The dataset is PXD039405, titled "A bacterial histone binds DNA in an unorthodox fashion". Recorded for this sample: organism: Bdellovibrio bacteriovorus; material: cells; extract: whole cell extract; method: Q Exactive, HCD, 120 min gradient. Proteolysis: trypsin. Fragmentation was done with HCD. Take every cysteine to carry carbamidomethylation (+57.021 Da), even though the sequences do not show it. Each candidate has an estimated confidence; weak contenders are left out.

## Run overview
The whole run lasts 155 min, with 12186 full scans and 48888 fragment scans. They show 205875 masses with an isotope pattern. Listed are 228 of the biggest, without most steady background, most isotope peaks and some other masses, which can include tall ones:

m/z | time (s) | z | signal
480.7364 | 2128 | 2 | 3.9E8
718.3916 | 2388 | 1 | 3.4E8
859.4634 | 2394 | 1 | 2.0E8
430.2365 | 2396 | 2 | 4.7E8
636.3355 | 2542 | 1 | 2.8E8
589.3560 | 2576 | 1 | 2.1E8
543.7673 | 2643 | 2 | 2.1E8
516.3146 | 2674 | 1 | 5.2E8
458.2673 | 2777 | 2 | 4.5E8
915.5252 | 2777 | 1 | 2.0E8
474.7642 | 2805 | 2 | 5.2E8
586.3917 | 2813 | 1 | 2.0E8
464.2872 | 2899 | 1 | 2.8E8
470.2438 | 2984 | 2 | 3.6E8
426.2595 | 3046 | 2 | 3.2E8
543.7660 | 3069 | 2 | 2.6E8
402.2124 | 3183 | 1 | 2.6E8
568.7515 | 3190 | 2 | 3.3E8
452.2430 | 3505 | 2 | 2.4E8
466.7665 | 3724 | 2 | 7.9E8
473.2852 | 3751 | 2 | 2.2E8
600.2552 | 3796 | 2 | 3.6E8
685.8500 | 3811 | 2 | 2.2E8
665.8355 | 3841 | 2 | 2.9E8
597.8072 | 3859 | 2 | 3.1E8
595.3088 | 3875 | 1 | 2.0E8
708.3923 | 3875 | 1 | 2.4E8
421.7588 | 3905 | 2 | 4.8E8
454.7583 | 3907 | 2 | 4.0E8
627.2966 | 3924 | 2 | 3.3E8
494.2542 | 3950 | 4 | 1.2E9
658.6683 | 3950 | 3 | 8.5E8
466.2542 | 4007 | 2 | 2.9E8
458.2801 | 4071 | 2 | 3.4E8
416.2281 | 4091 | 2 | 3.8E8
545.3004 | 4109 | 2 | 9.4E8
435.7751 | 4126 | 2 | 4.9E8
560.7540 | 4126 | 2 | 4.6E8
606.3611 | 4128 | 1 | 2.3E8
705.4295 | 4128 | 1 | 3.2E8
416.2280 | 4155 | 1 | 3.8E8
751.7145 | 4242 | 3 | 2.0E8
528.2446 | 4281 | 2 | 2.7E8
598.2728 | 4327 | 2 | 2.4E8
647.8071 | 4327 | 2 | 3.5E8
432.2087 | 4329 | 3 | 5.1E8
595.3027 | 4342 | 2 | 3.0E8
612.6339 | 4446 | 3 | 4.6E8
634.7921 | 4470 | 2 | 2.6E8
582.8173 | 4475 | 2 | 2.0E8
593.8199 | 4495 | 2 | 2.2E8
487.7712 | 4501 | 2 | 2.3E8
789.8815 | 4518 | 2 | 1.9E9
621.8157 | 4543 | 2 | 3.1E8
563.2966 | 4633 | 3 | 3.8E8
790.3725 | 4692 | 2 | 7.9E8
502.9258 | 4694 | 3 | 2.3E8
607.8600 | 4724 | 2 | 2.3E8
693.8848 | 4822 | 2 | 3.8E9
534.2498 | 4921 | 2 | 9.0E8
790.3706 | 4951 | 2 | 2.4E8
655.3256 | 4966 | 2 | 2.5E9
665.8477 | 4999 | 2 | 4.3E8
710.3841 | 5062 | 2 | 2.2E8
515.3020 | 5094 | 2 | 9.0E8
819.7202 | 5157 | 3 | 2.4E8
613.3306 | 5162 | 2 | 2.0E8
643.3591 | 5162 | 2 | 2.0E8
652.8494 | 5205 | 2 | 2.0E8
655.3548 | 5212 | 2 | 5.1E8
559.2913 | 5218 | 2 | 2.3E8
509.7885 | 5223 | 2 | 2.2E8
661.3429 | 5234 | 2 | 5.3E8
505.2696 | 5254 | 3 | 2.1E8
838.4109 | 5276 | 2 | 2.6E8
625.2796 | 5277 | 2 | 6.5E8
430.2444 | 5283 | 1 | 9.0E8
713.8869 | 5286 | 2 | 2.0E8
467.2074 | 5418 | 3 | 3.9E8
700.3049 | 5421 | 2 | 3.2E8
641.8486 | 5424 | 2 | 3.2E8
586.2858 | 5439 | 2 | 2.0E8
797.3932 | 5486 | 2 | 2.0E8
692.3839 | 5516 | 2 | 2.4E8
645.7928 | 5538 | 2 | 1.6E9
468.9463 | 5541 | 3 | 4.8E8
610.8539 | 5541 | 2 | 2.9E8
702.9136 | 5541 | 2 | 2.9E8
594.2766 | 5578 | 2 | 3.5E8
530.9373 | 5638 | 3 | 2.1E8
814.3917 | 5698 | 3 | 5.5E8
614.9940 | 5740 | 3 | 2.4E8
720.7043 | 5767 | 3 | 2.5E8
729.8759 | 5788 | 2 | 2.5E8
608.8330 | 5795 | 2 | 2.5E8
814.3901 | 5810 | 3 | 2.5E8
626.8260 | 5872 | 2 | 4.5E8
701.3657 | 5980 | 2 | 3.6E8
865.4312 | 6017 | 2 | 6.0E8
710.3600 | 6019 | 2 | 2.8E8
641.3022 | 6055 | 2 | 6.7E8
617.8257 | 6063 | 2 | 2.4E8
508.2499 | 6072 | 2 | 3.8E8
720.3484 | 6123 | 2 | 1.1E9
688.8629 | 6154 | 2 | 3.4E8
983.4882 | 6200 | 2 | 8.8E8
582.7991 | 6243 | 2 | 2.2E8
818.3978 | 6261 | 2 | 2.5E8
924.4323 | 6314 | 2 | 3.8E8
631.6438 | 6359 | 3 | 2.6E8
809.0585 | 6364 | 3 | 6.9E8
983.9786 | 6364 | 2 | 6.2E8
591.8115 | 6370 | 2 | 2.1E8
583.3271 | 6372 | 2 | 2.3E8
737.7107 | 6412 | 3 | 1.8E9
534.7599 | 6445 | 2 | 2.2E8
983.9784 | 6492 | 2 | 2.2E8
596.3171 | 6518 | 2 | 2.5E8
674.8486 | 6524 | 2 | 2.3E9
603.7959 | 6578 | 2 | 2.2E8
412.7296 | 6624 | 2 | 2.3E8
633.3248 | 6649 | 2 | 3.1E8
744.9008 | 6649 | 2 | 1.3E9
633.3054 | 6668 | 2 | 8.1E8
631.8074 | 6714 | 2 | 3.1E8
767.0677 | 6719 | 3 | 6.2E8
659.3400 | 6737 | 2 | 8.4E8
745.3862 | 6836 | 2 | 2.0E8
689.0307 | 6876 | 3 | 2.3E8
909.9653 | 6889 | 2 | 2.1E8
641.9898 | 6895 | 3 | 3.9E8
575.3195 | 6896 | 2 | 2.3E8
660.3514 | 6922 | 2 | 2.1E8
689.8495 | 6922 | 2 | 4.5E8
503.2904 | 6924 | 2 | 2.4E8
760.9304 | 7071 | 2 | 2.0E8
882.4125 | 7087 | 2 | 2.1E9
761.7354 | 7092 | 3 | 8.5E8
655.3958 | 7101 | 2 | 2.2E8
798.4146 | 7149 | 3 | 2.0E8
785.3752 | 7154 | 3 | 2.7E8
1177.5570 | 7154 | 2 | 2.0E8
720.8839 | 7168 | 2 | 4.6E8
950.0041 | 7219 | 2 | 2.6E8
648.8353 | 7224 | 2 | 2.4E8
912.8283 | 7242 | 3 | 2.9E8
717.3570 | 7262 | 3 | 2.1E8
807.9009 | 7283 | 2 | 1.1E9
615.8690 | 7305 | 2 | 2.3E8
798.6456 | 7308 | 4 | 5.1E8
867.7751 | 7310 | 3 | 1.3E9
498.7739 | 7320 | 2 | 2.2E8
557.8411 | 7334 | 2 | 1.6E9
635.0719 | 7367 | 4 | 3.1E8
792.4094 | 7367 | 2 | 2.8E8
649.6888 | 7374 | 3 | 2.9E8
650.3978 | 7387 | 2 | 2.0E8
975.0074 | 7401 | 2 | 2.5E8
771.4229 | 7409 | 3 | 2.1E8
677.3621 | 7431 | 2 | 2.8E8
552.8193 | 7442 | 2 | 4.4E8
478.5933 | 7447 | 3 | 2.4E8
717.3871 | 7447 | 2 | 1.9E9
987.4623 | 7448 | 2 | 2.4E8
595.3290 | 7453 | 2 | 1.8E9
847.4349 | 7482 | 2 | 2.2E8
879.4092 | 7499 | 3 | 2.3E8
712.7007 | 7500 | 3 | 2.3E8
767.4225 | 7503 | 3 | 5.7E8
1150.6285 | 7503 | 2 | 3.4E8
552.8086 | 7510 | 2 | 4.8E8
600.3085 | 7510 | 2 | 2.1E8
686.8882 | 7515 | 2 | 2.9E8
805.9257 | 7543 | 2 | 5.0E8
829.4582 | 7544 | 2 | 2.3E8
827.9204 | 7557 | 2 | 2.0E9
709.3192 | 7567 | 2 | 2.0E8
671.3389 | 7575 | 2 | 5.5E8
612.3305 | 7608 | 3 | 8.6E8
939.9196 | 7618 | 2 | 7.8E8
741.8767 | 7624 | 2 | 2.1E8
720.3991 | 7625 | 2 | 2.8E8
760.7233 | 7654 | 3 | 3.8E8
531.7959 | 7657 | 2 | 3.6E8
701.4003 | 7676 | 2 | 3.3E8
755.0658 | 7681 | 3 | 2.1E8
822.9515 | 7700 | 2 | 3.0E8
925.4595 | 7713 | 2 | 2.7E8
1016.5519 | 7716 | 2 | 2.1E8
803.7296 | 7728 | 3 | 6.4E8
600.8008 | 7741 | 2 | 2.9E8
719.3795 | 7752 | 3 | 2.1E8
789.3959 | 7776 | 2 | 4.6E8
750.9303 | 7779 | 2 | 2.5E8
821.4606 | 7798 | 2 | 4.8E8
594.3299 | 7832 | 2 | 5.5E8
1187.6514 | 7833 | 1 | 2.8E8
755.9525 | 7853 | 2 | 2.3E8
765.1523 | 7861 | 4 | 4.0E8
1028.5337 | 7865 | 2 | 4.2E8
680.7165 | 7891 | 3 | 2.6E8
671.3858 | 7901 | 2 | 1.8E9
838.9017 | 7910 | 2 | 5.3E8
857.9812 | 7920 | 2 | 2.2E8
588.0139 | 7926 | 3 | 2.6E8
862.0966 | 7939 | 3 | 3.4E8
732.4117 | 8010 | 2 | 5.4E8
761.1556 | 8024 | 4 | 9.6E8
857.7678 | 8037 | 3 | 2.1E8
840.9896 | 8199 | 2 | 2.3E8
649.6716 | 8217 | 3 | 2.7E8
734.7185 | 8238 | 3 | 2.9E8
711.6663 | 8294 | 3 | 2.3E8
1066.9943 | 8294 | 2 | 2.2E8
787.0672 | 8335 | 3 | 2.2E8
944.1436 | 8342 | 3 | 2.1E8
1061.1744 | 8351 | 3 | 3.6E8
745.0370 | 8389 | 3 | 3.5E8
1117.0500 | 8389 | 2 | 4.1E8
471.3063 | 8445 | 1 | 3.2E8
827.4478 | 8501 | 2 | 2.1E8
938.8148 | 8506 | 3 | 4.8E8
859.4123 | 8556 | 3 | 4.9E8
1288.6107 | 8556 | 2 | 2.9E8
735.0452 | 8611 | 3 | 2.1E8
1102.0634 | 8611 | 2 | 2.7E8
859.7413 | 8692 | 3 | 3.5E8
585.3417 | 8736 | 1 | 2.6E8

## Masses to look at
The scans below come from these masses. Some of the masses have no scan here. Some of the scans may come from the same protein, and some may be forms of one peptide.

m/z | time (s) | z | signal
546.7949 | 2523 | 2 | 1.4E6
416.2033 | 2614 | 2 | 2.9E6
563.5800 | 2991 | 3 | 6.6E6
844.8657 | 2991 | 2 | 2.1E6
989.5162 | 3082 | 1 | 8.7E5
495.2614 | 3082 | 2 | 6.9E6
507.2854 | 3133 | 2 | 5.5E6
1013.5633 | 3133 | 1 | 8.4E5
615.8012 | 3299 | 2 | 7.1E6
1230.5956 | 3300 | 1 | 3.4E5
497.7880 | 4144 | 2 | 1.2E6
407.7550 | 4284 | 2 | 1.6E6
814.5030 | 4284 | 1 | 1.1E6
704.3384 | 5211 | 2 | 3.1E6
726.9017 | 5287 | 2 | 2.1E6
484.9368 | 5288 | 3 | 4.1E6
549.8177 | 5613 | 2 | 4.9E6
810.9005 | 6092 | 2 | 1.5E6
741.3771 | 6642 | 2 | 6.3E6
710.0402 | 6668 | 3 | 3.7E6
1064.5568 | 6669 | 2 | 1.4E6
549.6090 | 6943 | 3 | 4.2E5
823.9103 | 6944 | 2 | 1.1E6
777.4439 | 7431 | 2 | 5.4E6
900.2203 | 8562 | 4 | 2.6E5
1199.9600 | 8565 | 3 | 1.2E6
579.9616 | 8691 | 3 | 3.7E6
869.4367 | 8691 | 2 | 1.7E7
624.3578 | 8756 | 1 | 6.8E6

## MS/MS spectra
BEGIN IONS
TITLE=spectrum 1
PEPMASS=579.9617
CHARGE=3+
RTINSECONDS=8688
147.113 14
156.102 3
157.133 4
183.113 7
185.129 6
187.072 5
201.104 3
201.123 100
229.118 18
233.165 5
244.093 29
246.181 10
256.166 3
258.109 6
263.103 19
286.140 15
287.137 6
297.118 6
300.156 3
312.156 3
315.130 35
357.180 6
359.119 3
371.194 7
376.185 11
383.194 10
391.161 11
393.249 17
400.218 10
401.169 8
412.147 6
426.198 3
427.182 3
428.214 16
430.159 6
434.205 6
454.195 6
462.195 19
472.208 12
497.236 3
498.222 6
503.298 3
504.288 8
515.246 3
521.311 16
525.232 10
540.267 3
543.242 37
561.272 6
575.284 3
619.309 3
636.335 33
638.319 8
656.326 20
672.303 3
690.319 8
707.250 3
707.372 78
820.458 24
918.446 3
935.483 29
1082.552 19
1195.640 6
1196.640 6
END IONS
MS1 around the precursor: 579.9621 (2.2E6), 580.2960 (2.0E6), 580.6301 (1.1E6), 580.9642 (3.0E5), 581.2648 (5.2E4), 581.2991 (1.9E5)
Top candidate: DLGDAALFDIADQFVK
Reliability: high
Protein: Efflux transporter (nolG, Q6MIU0)
Peaks accounted for: 147.113 = y1 | 246.181 = y2 | 393.249 = y3 | 521.311 = y4 | 636.335 = y5 | 707.372 = y6 | 820.458 = y7 | 935.483 = y8 | 1082.552 = y9 | 1195.640 = y10 | 229.118 = b2 | 286.140 = b3 | 401.169 = b4 | 472.208 = b5 | 543.242 = b6 | 656.326 = b7 | 503.298 = y4-18 | 619.309 = y5-17 | 454.195 = b5-18 | 525.232 = b6-18 | 638.319 = b7-18 | 201.123 = a2 | 515.246 = a6 | 157.133 = int AL-28 | 185.129 = int AL | 187.072 = int DA | 244.093 = int DQ | 256.166 = int AAL | 258.109 = int DAA | 263.103 = int FD | 300.156 = int DIA | 315.130 = int ADQ | 357.180 = int LGDA | 371.194 = int DAAL | 376.185 = int LFD | 391.161 = int DQF | 428.214 = int IADQ | 462.195 = int ADQF | 1196.640 = y10 13C

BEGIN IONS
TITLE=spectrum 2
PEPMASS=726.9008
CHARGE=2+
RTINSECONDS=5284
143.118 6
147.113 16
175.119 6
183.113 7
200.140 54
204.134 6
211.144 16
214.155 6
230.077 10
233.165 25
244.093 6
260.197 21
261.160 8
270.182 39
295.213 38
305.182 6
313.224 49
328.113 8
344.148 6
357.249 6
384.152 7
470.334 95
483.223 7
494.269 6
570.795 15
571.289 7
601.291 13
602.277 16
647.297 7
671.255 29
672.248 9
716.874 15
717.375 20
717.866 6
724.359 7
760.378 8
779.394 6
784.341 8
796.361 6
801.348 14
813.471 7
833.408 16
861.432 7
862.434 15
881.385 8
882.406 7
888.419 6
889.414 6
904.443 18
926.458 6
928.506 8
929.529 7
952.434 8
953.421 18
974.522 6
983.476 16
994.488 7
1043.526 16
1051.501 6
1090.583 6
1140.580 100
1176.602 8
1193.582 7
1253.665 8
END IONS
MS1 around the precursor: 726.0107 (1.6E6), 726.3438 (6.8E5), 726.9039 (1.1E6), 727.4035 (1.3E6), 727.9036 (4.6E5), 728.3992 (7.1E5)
Top candidate: AKLPDDVEDPLIK
Reliability: high
Protein: Efflux transporter (nolG, Q6MIU0)
Peaks accounted for: 147.113 = y1 | 260.197 = y2 | 470.334 = y4 | 813.471 = y7 | 928.506 = y8 | 1043.526 = y9 | 1140.580 = y10 | 570.795 = y10^2 | 1253.665 = y11 | 200.140 = b2 | 313.224 = b3 | 983.476 = b9 | 183.113 = b2-17 | 295.213 = b3-18 | 211.144 = int LP | 328.113 = int PDD | 344.148 = int DVE | 671.255 = int PDDVED

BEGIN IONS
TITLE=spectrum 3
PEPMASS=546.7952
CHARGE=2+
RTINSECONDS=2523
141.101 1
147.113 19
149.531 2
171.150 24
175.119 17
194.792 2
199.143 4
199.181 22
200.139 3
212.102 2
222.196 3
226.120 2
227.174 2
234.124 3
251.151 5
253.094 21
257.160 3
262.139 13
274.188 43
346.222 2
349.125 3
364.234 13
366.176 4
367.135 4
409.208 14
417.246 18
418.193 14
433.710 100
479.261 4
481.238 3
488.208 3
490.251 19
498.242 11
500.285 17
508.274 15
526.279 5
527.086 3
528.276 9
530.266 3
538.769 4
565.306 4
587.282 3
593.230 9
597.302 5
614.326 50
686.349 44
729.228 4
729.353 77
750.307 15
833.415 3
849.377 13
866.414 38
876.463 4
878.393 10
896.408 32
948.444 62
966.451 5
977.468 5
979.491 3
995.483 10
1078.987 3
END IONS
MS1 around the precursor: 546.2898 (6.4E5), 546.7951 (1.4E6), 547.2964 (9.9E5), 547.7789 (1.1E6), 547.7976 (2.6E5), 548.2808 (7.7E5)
Top candidate: ILHDNPEVR
Reliability: high
Protein: Efflux transporter (nolG, Q6MIU0)
Peaks accounted for: 175.119 = y1 | 274.188 = y2 | 500.285 = y4 | 614.326 = y5 | 729.353 = y6 | 866.414 = y7 | 433.710 = y7^2 | 979.491 = y8 | 490.251 = y8^2 | 227.174 = b2 | 364.234 = b3 | 479.261 = b4 | 257.160 = y2-17 | 597.302 = y5-17 | 849.377 = y7-17 | 346.222 = b3-18 | 199.181 = a2 | 212.102 = int NP | 251.151 = int LH | 253.094 = int HD | 366.176 = int LHD | 367.135 = int HDN
Likely co-fragmented peptide: VVSREDFDK (2+), giving 147.113 = y1 | 199.143 = b2 | 262.139 = y2 | 409.208 = y3 | 686.349 = b6 | 833.415 = b7 | 896.408 = y7 | 948.444 = b8 | 995.483 = y8

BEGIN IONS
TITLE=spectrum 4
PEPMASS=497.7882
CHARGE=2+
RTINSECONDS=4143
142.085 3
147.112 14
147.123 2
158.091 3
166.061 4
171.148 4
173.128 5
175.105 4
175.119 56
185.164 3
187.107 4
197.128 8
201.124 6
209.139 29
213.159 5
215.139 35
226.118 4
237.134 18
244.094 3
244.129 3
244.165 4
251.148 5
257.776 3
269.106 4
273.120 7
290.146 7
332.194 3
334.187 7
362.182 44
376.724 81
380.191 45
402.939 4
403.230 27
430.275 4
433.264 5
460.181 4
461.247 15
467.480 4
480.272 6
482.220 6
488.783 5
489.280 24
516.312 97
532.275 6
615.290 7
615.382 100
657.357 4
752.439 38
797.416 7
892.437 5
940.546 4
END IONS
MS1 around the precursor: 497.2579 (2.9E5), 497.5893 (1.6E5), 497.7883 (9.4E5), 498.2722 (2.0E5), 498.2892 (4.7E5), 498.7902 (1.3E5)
Top candidate: EIHVLLDR
Reliability: fairly high
Also possible: EIHVILDR - very low
Protein: Efflux transporter (nolG, Q6MIU0)
Peaks accounted for (first sequence): 175.119 = y1 | 290.146 = y2 | 403.230 = y3 | 516.312 = y4 | 615.382 = y5 | 752.439 = y6 | 376.724 = y6^2 | 433.264 = y7^2 | 380.191 = b3 | 158.091 = y1-17 | 273.120 = y2-17 | 362.182 = b3-18 | 461.247 = b4-18 | 215.139 = a2 | 488.783 = precursor-18^2 | 185.164 = int VL-28 | 209.139 = int HV-28 | 213.159 = int VL | 237.134 = int HV | 251.148 = int IH

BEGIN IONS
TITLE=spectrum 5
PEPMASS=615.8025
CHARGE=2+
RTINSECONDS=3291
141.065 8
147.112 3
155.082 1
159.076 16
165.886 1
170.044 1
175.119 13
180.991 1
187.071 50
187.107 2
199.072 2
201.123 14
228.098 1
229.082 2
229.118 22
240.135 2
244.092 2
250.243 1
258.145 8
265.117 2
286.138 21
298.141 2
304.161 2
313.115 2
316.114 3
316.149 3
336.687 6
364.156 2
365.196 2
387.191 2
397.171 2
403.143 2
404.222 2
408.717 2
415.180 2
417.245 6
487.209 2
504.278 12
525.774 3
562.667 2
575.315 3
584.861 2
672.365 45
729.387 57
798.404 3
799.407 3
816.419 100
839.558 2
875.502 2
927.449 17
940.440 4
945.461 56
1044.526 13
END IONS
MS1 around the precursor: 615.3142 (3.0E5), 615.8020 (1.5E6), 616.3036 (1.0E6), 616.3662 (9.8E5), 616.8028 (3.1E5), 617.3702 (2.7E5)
Top candidate: GEVESGPASIER
Reliability: high
Protein: Efflux transporter (nolG, Q6MIU0)
Peaks accounted for: 175.119 = y1 | 304.161 = y2 | 417.245 = y3 | 504.278 = y4 | 575.315 = y5 | 672.365 = y6 | 336.687 = y6^2 | 729.387 = y7 | 365.196 = y7^2 | 816.419 = y8 | 408.717 = y8^2 | 945.461 = y9 | 1044.526 = y10 | 187.071 = b2 | 286.138 = b3 | 415.180 = b4 | 927.449 = b10 | 798.404 = y8-18 | 397.171 = b4-18 | 159.076 = a2 | 258.145 = a3 | 155.082 = int GP | 201.123 = int SI | 229.118 = int EV | 298.141 = int VES-18 | 316.149 = int VES | 799.407 = y8-18 13C

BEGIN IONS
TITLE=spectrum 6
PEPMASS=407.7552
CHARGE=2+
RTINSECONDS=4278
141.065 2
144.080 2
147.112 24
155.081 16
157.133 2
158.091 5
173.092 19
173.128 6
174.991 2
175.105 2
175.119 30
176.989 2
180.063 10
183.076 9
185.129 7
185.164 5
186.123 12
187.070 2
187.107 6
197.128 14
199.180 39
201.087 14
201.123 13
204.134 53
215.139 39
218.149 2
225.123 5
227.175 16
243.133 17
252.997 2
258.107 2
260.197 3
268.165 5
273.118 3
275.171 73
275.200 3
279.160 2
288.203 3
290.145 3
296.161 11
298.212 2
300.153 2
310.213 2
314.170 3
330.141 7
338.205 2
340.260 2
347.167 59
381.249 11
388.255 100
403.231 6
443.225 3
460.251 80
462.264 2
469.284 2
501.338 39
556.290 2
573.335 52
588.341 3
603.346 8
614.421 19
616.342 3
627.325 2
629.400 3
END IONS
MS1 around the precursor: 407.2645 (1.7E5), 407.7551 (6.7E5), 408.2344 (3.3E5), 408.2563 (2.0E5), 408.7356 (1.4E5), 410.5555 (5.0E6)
Top candidate: EALILAGK
Reliability: high
Protein: Efflux transporter (nolG, Q6MIU0)
Peaks accounted for: 147.112 = y1 | 204.134 = y2 | 275.171 = y3 | 388.255 = y4 | 501.338 = y5 | 614.421 = y6 | 201.087 = b2 | 314.170 = b3 | 186.123 = y2-18 | 187.107 = y2-17 | 183.076 = b2-18 | 296.161 = b3-18 | 173.092 = a2 | 157.133 = int AL-28 | 185.129 = int AL | 199.180 = int LI-28 | 227.175 = int LI | 298.212 = int ALI | 340.260 = int LIL

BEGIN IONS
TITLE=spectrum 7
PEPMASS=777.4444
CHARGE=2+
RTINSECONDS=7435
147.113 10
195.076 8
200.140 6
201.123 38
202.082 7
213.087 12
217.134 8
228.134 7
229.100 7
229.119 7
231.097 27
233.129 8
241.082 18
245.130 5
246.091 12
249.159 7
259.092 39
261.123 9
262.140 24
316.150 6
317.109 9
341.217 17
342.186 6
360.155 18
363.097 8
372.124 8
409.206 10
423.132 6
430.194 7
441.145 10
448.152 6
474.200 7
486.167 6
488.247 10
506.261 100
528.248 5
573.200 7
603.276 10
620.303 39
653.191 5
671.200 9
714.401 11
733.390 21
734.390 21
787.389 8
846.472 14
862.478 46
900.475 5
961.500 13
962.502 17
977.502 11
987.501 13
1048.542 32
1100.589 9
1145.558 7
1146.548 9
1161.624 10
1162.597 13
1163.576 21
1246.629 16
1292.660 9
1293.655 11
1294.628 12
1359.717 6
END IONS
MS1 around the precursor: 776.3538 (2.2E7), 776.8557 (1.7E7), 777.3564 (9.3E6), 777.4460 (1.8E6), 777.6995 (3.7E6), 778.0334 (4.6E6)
Top candidate: ILNIISADPVELEK
Reliability: medium
Protein: Efflux transporter (nolG, Q6MIU0), if the peptide is right
Peaks accounted for: 147.113 = y1 | 714.401 = y6 | 900.475 = y8 | 987.501 = y9 | 1100.589 = y10 | 341.217 = b3

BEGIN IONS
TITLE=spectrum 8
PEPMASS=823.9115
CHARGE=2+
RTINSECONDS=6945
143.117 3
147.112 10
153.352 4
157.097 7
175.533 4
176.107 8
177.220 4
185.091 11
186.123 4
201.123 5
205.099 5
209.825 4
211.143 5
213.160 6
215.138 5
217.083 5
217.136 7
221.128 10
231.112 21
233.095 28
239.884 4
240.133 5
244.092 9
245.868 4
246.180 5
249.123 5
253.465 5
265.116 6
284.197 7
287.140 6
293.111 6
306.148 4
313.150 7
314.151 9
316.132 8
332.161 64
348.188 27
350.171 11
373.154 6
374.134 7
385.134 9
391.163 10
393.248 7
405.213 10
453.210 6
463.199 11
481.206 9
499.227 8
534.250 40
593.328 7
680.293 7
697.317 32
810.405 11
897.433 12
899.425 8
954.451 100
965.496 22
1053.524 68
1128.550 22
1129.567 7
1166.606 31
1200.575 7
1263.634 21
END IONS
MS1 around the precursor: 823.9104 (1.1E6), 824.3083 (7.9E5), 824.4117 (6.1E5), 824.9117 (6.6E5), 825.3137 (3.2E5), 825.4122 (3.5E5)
Top candidate: FTTMIVGSLYGESNK
Reliability: high
Protein: Efflux transporter (nolG, Q6MIU0)
Peaks accounted for: 147.112 = y1 | 348.188 = y3 | 534.250 = y5 | 697.317 = y6 | 810.405 = y7 | 897.433 = y8 | 954.451 = y9 | 1053.524 = y10 | 1166.606 = y11 | 249.123 = b2 | 350.171 = b3 | 481.206 = b4 | 680.293 = y6-17 | 231.112 = b2-18 | 332.161 = b3-18 | 463.199 = b4-18 | 221.128 = a2 | 157.097 = int VG | 201.123 = int SL | 205.099 = int TM-28 | 213.160 = int IV | 217.083 = int ES | 233.095 = int TM
Likely co-fragmented peptide: QDFQYSEGVAEFVK (2+), giving 244.092 = b2 | 246.180 = y2 | 391.163 = b3 | 393.248 = y3 | 593.328 = y5 | 965.496 = y9 | 1128.550 = y10

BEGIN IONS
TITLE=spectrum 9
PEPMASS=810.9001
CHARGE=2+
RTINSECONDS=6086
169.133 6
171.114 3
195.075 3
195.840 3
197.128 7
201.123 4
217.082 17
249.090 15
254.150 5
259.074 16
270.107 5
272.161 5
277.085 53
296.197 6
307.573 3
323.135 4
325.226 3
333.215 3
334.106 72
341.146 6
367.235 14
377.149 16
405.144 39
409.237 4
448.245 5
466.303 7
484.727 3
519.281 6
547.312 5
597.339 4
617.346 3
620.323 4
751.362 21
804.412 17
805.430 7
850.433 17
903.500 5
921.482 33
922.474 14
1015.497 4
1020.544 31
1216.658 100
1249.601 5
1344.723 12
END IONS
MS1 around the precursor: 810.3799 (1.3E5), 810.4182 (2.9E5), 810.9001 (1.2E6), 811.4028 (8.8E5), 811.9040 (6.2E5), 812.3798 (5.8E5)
Top candidate: M[+15.9949]EGAPVVAVMTDASVK
Reliability: high
Protein: Efflux transporter (nolG, Q6MIU0)
Peaks accounted for: 333.215 = y3 | 519.281 = y5 | 620.323 = y6 | 751.362 = y7 | 850.433 = y8 | 921.482 = y9 | 1020.544 = y10 | 1216.658 = y12 | 1344.723 = y14 | 277.085 = b2 | 334.106 = b3 | 405.144 = b4 | 259.074 = b2-18 | 270.107 = b3-64 | 341.146 = b4-64 | 249.090 = a2 | 377.149 = a4 | 169.133 = int PV-28 | 171.114 = int VA | 197.128 = int PV | 217.082 = int TD | 296.197 = int PVV | 367.235 = int APVV | 466.303 = int PVVAV | 597.339 = int PVVAVM

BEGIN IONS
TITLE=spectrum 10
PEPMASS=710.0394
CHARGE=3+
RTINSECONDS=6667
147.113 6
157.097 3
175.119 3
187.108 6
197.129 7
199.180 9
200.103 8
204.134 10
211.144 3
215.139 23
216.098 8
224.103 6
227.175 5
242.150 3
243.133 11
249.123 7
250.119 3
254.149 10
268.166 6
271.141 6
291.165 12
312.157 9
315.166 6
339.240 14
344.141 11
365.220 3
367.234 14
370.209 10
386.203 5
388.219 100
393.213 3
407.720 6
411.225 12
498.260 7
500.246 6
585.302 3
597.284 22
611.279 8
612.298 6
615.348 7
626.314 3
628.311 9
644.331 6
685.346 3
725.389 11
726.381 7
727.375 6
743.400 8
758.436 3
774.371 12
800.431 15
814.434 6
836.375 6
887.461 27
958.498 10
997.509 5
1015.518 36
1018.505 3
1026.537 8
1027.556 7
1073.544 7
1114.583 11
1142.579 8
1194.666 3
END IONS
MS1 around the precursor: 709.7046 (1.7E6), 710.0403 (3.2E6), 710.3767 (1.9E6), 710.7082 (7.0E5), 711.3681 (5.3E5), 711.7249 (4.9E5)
Top candidate: EISVSQVAAQVGASGQNIPSGK at M+1
Reliability: high
Protein: Efflux transporter (nolG, Q6MIU0)
Peaks accounted for: 147.113 = y1 | 204.134 = y2 | 291.165 = y3 | 388.219 = y4 | 615.348 = y6 | 800.431 = y8 | 887.461 = y9 | 958.498 = y10 | 1015.518 = y11 | 1114.583 = y12 | 243.133 = b2 | 644.331 = b6 | 743.400 = b7 | 814.434 = b8 | 187.108 = y2-17 | 370.209 = y4-18 | 242.150 = y5-18^2 | 997.509 = y11-18 | 312.157 = b3-18 | 411.225 = b4-18 | 498.260 = b5-18 | 626.314 = b6-18 | 725.389 = b7-18 | 215.139 = a2 | 157.097 = int VG | 200.103 = int AQ | 211.144 = int IP | 216.098 = int SQ | 271.141 = int AAQ | 315.166 = int VSQ | 386.203 = int SQVA

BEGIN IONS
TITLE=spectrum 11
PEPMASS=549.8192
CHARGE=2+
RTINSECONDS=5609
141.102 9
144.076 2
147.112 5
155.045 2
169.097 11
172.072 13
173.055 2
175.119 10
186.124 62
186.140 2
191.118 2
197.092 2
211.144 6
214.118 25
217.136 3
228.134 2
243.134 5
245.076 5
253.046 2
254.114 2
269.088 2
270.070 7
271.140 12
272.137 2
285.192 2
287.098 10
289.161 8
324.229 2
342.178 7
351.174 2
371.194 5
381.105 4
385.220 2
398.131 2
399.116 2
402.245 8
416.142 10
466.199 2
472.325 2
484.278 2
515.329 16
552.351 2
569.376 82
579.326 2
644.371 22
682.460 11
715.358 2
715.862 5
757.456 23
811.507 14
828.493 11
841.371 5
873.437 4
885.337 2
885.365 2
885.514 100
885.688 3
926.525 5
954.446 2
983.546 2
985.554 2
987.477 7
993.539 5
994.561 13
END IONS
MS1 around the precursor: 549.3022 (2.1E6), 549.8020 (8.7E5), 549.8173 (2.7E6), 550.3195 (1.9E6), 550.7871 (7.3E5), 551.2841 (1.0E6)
Top candidate: NVGAIEIIGGR
Reliability: high
Protein: Efflux transporter (nolG, Q6MIU0)
Peaks accounted for: 175.119 = y1 | 289.161 = y3 | 402.245 = y4 | 515.329 = y5 | 644.371 = y6 | 757.456 = y7 | 828.493 = y8 | 885.514 = y9 | 214.118 = b2 | 271.140 = b3 | 342.178 = b4 | 272.137 = y3-17 | 385.220 = y4-17 | 484.278 = y10-17^2 | 197.092 = b2-17 | 254.114 = b3-17 | 186.124 = a2 | 228.134 = int VGA | 243.134 = int IE | 371.194 = int GAIE
Likely co-fragmented peptide: NGDEIPLIAR (2+), giving 172.072 = b2 | 287.098 = b3 | 416.142 = b4 | 472.325 = y4 | 569.376 = y5 | 682.460 = y6 | 811.507 = y7 | 926.525 = y8 | 983.546 = y9

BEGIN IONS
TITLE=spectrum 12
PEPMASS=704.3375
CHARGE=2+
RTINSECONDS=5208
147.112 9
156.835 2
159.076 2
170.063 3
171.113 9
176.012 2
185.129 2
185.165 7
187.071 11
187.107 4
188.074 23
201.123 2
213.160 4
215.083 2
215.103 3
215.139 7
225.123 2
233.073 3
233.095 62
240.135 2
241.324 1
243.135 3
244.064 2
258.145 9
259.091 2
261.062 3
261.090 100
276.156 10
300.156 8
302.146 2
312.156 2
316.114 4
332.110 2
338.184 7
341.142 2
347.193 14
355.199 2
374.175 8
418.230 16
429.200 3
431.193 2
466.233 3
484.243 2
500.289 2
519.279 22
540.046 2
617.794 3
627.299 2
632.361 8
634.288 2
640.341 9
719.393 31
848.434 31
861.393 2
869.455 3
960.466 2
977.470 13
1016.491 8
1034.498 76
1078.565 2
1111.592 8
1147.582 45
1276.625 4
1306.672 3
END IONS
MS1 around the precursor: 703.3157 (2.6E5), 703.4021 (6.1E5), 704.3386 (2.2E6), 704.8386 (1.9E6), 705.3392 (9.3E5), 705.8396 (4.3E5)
Top candidate: MELGEESLTAAEK
Reliability: high
Protein: Efflux transporter (nolG, Q6MIU0)
Peaks accounted for: 147.112 = y1 | 276.156 = y2 | 347.193 = y3 | 418.230 = y4 | 519.279 = y5 | 632.361 = y6 | 719.393 = y7 | 848.434 = y8 | 977.470 = y9 | 1034.498 = y10 | 1147.582 = y11 | 1276.625 = y12 | 261.090 = b2 | 374.175 = b3 | 431.193 = b4 | 258.145 = y2-18 | 1016.491 = y10-18 | 233.095 = a2 | 159.076 = int GE-28 | 171.113 = int LG | 187.071 = int GE | 201.123 = int SL | 215.139 = int LT | 225.123 = int EL-18 | 243.135 = int EL | 259.091 = int EE | 300.156 = int ELG | 316.114 = int GEE | 429.200 = int ELGE

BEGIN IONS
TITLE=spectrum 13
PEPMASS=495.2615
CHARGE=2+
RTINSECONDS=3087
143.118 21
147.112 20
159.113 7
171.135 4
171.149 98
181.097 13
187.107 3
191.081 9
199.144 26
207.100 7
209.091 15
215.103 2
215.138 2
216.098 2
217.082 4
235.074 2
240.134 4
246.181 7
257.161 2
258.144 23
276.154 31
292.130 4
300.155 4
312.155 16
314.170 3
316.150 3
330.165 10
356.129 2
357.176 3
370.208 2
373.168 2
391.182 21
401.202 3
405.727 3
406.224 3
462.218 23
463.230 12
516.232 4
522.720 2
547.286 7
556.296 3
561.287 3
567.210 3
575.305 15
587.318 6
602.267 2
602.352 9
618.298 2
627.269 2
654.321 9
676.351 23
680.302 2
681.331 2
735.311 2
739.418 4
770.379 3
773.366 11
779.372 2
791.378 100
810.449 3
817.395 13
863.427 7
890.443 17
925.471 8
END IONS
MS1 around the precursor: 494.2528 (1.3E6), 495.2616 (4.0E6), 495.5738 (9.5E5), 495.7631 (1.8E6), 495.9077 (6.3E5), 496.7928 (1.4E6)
Top candidate: VVDTLADEK
Reliability: high
Protein: Efflux transporter (nolG, Q6MIU0)
Peaks accounted for: 147.112 = y1 | 276.154 = y2 | 391.182 = y3 | 462.218 = y4 | 575.305 = y5 | 676.351 = y6 | 791.378 = y7 | 890.443 = y8 | 199.144 = b2 | 314.170 = b3 | 258.144 = y2-18 | 373.168 = y3-18 | 330.165 = y6-17^2 | 773.366 = y7-18 | 171.149 = a2 | 187.107 = int VD-28 | 215.103 = int VD | 215.138 = int TL | 217.082 = int DT | 300.155 = int LAD | 316.150 = int VDT | 401.202 = int DTLA

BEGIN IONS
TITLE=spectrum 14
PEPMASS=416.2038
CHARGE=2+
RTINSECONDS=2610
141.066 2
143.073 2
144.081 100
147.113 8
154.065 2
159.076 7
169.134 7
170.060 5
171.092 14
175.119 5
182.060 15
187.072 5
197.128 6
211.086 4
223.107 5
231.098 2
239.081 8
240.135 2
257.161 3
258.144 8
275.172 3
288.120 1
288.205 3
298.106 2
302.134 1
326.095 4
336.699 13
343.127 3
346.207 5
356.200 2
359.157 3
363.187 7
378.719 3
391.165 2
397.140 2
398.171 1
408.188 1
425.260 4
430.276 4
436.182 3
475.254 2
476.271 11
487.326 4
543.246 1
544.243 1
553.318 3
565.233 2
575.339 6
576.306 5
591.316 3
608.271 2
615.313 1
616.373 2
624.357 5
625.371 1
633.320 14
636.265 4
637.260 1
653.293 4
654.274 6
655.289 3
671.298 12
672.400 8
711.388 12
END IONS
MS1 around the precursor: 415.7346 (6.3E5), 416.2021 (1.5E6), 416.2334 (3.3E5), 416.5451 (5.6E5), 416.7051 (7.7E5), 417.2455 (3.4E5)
Top candidate: [-17.0265]-QSGSNTVR
Reliability: low
Protein: a variant or close relative of Efflux transporter (nolG, Q6MIU0), if the peptide is right
Peaks accounted for: 175.119 = y1 | 576.306 = y5 | 633.320 = y6 | 343.127 = b4 | 257.161 = y2-17 | 615.313 = y6-18 | 326.095 = b4-17

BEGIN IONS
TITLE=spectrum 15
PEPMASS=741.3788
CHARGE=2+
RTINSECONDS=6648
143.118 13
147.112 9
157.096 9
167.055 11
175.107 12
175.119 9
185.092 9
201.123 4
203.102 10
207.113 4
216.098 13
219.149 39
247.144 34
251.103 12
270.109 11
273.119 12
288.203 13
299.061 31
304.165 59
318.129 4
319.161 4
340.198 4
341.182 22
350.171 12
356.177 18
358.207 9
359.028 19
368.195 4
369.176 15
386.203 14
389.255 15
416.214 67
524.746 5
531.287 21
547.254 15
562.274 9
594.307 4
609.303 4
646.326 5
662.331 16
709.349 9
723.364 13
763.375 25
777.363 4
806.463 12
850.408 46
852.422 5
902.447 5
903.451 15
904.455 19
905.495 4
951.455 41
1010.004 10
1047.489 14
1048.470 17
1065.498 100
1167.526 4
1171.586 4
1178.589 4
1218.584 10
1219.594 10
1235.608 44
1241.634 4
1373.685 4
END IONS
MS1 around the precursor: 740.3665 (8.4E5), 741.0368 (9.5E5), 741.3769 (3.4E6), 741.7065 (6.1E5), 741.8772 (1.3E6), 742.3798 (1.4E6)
Top candidate: VFGINTSTMGGELR
Reliability: fairly high
Protein: Efflux transporter (nolG, Q6MIU0)
Peaks accounted for: 175.119 = y1 | 288.203 = y2 | 662.331 = y6 | 763.375 = y7 | 850.408 = y8 | 1178.589 = y11 | 1235.608 = y12 | 247.144 = b2 | 304.165 = b3 | 531.287 = b5 | 951.455 = b9 | 1065.498 = b11 | 524.746 = y10-17^2 | 1218.584 = y12-17 | 609.303 = y12-18^2 | 1047.489 = b11-18 | 1048.470 = b11-17 | 219.149 = a2 | 216.098 = int NT | 386.203 = int GINT | 416.214 = int INTS | 1219.594 = y12-17 13C

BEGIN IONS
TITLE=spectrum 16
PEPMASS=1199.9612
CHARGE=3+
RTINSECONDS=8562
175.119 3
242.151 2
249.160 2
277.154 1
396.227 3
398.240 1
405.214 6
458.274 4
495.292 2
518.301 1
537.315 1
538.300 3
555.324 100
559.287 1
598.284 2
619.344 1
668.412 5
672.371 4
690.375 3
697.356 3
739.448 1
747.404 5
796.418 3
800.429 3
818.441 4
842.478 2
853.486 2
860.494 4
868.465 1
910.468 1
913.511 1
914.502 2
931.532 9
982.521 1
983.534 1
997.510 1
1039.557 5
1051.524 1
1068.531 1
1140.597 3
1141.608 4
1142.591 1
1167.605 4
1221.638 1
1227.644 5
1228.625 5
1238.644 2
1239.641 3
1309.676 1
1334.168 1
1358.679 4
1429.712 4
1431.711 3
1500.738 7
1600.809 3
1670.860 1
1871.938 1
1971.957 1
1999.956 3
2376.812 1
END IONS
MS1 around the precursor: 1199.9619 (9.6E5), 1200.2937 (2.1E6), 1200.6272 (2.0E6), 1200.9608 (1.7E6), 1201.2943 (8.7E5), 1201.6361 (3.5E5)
Top candidate: YIQITAGLAPGAGLSDVVNSAVAAMSTGENALPPSVR
Reliability: high
Protein: Efflux transporter (nolG, Q6MIU0)
Peaks accounted for: 175.119 = y1 | 458.274 = y4 | 555.324 = y5 | 668.412 = y6 | 739.448 = y7 | 853.486 = y8 | 982.521 = y9 | 1039.557 = y10 | 1140.597 = y11 | 1227.644 = y12 | 1358.679 = y13 | 1429.712 = y14 | 1500.738 = y15 | 1670.860 = y17 | 1871.938 = y19 | 1221.638 = y25^2 | 1334.168 = y28^2 | 277.154 = b2 | 405.214 = b3 | 518.301 = b4 | 619.344 = b5 | 690.375 = b6 | 747.404 = b7 | 860.494 = b8 | 931.532 = b9 | 537.315 = y5-18 | 538.300 = y5-17 | 672.371 = b6-18 | 842.478 = b8-18 | 913.511 = b9-18 | 914.502 = b9-17 | 249.160 = a2 | 242.151 = int IQ | 396.227 = int NALP | 1141.608 = y11 13C

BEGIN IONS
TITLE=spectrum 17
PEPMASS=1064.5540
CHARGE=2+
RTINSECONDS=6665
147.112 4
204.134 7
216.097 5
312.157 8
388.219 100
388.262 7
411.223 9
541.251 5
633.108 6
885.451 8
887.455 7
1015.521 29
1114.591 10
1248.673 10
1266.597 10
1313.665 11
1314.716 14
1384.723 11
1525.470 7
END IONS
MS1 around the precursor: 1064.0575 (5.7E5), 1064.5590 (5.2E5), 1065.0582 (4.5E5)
Top candidate: EISVSQVAAQVGASGQNIPSGK at M+1
Reliability: fairly high
Protein: Efflux transporter (nolG, Q6MIU0)
Peaks accounted for: 147.112 = y1 | 204.134 = y2 | 388.219 = y4 | 887.455 = y9 | 1015.521 = y11 | 1114.591 = y12 | 1313.665 = y14 | 885.451 = b9 | 1384.723 = b15 | 312.157 = b3-18 | 411.223 = b4-18 | 216.097 = int SQ

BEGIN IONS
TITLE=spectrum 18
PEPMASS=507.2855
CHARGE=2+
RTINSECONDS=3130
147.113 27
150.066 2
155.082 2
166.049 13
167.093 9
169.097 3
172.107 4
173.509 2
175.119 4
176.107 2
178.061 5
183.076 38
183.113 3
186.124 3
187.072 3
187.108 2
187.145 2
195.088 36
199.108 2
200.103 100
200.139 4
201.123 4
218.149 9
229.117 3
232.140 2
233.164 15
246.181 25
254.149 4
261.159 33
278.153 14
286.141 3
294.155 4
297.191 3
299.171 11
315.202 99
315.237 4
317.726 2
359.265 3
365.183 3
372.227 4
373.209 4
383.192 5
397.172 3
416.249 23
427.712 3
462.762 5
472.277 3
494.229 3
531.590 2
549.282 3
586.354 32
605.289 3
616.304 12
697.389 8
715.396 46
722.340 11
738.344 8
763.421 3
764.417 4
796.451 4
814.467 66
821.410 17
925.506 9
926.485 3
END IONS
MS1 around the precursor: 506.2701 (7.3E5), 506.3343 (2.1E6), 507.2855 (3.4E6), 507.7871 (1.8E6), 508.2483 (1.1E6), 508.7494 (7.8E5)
Top candidate: AQVEGLTPAK
Reliability: high
Protein: Efflux transporter (nolG, Q6MIU0)
Peaks accounted for: 147.113 = y1 | 218.149 = y2 | 315.202 = y3 | 416.249 = y4 | 586.354 = y6 | 715.396 = y7 | 814.467 = y8 | 200.103 = b2 | 299.171 = b3 | 200.139 = y2-18 | 201.123 = y2-17 | 297.191 = y3-18 | 697.389 = y7-18 | 796.451 = y8-18 | 462.762 = y9-18^2 | 183.076 = b2-17 | 172.107 = a2 | 169.097 = int PA | 187.072 = int EG | 199.108 = int TP | 229.117 = int VE | 286.141 = int VEG
Likely co-fragmented peptide: GHVDLTDMK (2+), giving 195.088 = b2 | 278.153 = y2 | 294.155 = b3 | 494.229 = y4 | 722.340 = y6 | 738.344 = b7 | 821.410 = y7

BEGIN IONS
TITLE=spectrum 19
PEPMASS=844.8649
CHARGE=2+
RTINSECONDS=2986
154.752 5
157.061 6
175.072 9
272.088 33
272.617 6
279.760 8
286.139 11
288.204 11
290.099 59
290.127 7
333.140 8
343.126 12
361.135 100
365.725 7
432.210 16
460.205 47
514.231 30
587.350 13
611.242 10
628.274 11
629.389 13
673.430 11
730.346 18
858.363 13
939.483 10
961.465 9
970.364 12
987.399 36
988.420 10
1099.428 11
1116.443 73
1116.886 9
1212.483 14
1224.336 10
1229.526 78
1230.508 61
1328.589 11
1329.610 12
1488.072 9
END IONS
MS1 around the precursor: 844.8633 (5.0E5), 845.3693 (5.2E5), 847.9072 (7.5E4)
Top candidate: SSDAVIEETENHDDK
Reliability: high
Protein: Efflux transporter (nolG, Q6MIU0)
Peaks accounted for: 514.231 = y4 | 628.274 = y5 | 858.363 = y7 | 987.399 = y8 | 1116.443 = y9 | 1229.526 = y10 | 1328.589 = y11 | 175.072 = b2 | 290.099 = b3 | 361.135 = b4 | 460.205 = b5 | 611.242 = y5-17 | 970.364 = y8-17 | 1099.428 = y9-17 | 1212.483 = y10-17 | 157.061 = b2-18 | 272.088 = b3-18 | 343.126 = b4-18 | 333.140 = a4 | 432.210 = a5 | 286.139 = int DAV

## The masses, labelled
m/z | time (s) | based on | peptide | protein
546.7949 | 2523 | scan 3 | ILHDNPEVR | nolG
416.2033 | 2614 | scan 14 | [-17.0265]-QSGSNTVR (only a guess) | a variant or close relative of nolG, if the peptide is right
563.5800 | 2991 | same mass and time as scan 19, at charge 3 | SSDAVIEETENHDDK | nolG
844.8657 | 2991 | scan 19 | SSDAVIEETENHDDK | nolG
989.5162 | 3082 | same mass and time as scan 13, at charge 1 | VVDTLADEK | nolG
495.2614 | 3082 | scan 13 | VVDTLADEK | nolG
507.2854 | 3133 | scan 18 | AQVEGLTPAK | nolG
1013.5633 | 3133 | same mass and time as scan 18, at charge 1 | AQVEGLTPAK | nolG
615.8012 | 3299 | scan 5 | GEVESGPASIER | nolG
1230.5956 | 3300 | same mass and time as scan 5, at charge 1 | GEVESGPASIER | nolG
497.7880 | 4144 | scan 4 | EIHVLLDR | nolG
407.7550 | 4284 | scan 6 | EALILAGK | nolG
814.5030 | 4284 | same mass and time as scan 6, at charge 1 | EALILAGK | nolG
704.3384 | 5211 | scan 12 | MELGEESLTAAEK | nolG
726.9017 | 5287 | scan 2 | AKLPDDVEDPLIK | nolG
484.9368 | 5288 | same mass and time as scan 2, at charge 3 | AKLPDDVEDPLIK | nolG
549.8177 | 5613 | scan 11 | NVGAIEIIGGR | nolG
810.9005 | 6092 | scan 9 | M[+15.9949]EGAPVVAVMTDASVK | nolG
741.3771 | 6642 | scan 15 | VFGINTSTMGGELR | nolG
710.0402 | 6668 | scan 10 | EISVSQVAAQVGASGQNIPSGK at M+1 | nolG
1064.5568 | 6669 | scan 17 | EISVSQVAAQVGASGQNIPSGK at M+1 | nolG
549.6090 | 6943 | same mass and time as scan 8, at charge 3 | FTTMIVGSLYGESNK | nolG
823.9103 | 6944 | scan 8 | FTTMIVGSLYGESNK | nolG
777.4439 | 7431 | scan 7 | ILNIISADPVELEK (uncertain) | nolG, if the peptide is right
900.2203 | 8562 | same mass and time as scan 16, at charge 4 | YIQITAGLAPGAGLSDVVNSAVAAMSTGENALPPSVR | nolG
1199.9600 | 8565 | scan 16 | YIQITAGLAPGAGLSDVVNSAVAAMSTGENALPPSVR | nolG
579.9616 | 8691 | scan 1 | DLGDAALFDIADQFVK | nolG
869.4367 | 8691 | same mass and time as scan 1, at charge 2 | DLGDAALFDIADQFVK | nolG
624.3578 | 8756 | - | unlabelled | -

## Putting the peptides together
- Scans 1, 2, 3, 4, 5, 6, 8, 9, 10, 11, 12, 13, 15, 16, 17, 18 and 19: 16 peptides of Efflux transporter (nolG, Q6MIU0). These scans cover residues 117-129, 147-162, 170-180, 183-190, 197-218, 262-270, 314-329, 417-429, 602-625, 732-755, 801-812, 818-854, 959-966 and 1050-1064 of its 1070 residues. Scans 7 and 14 may belong here too.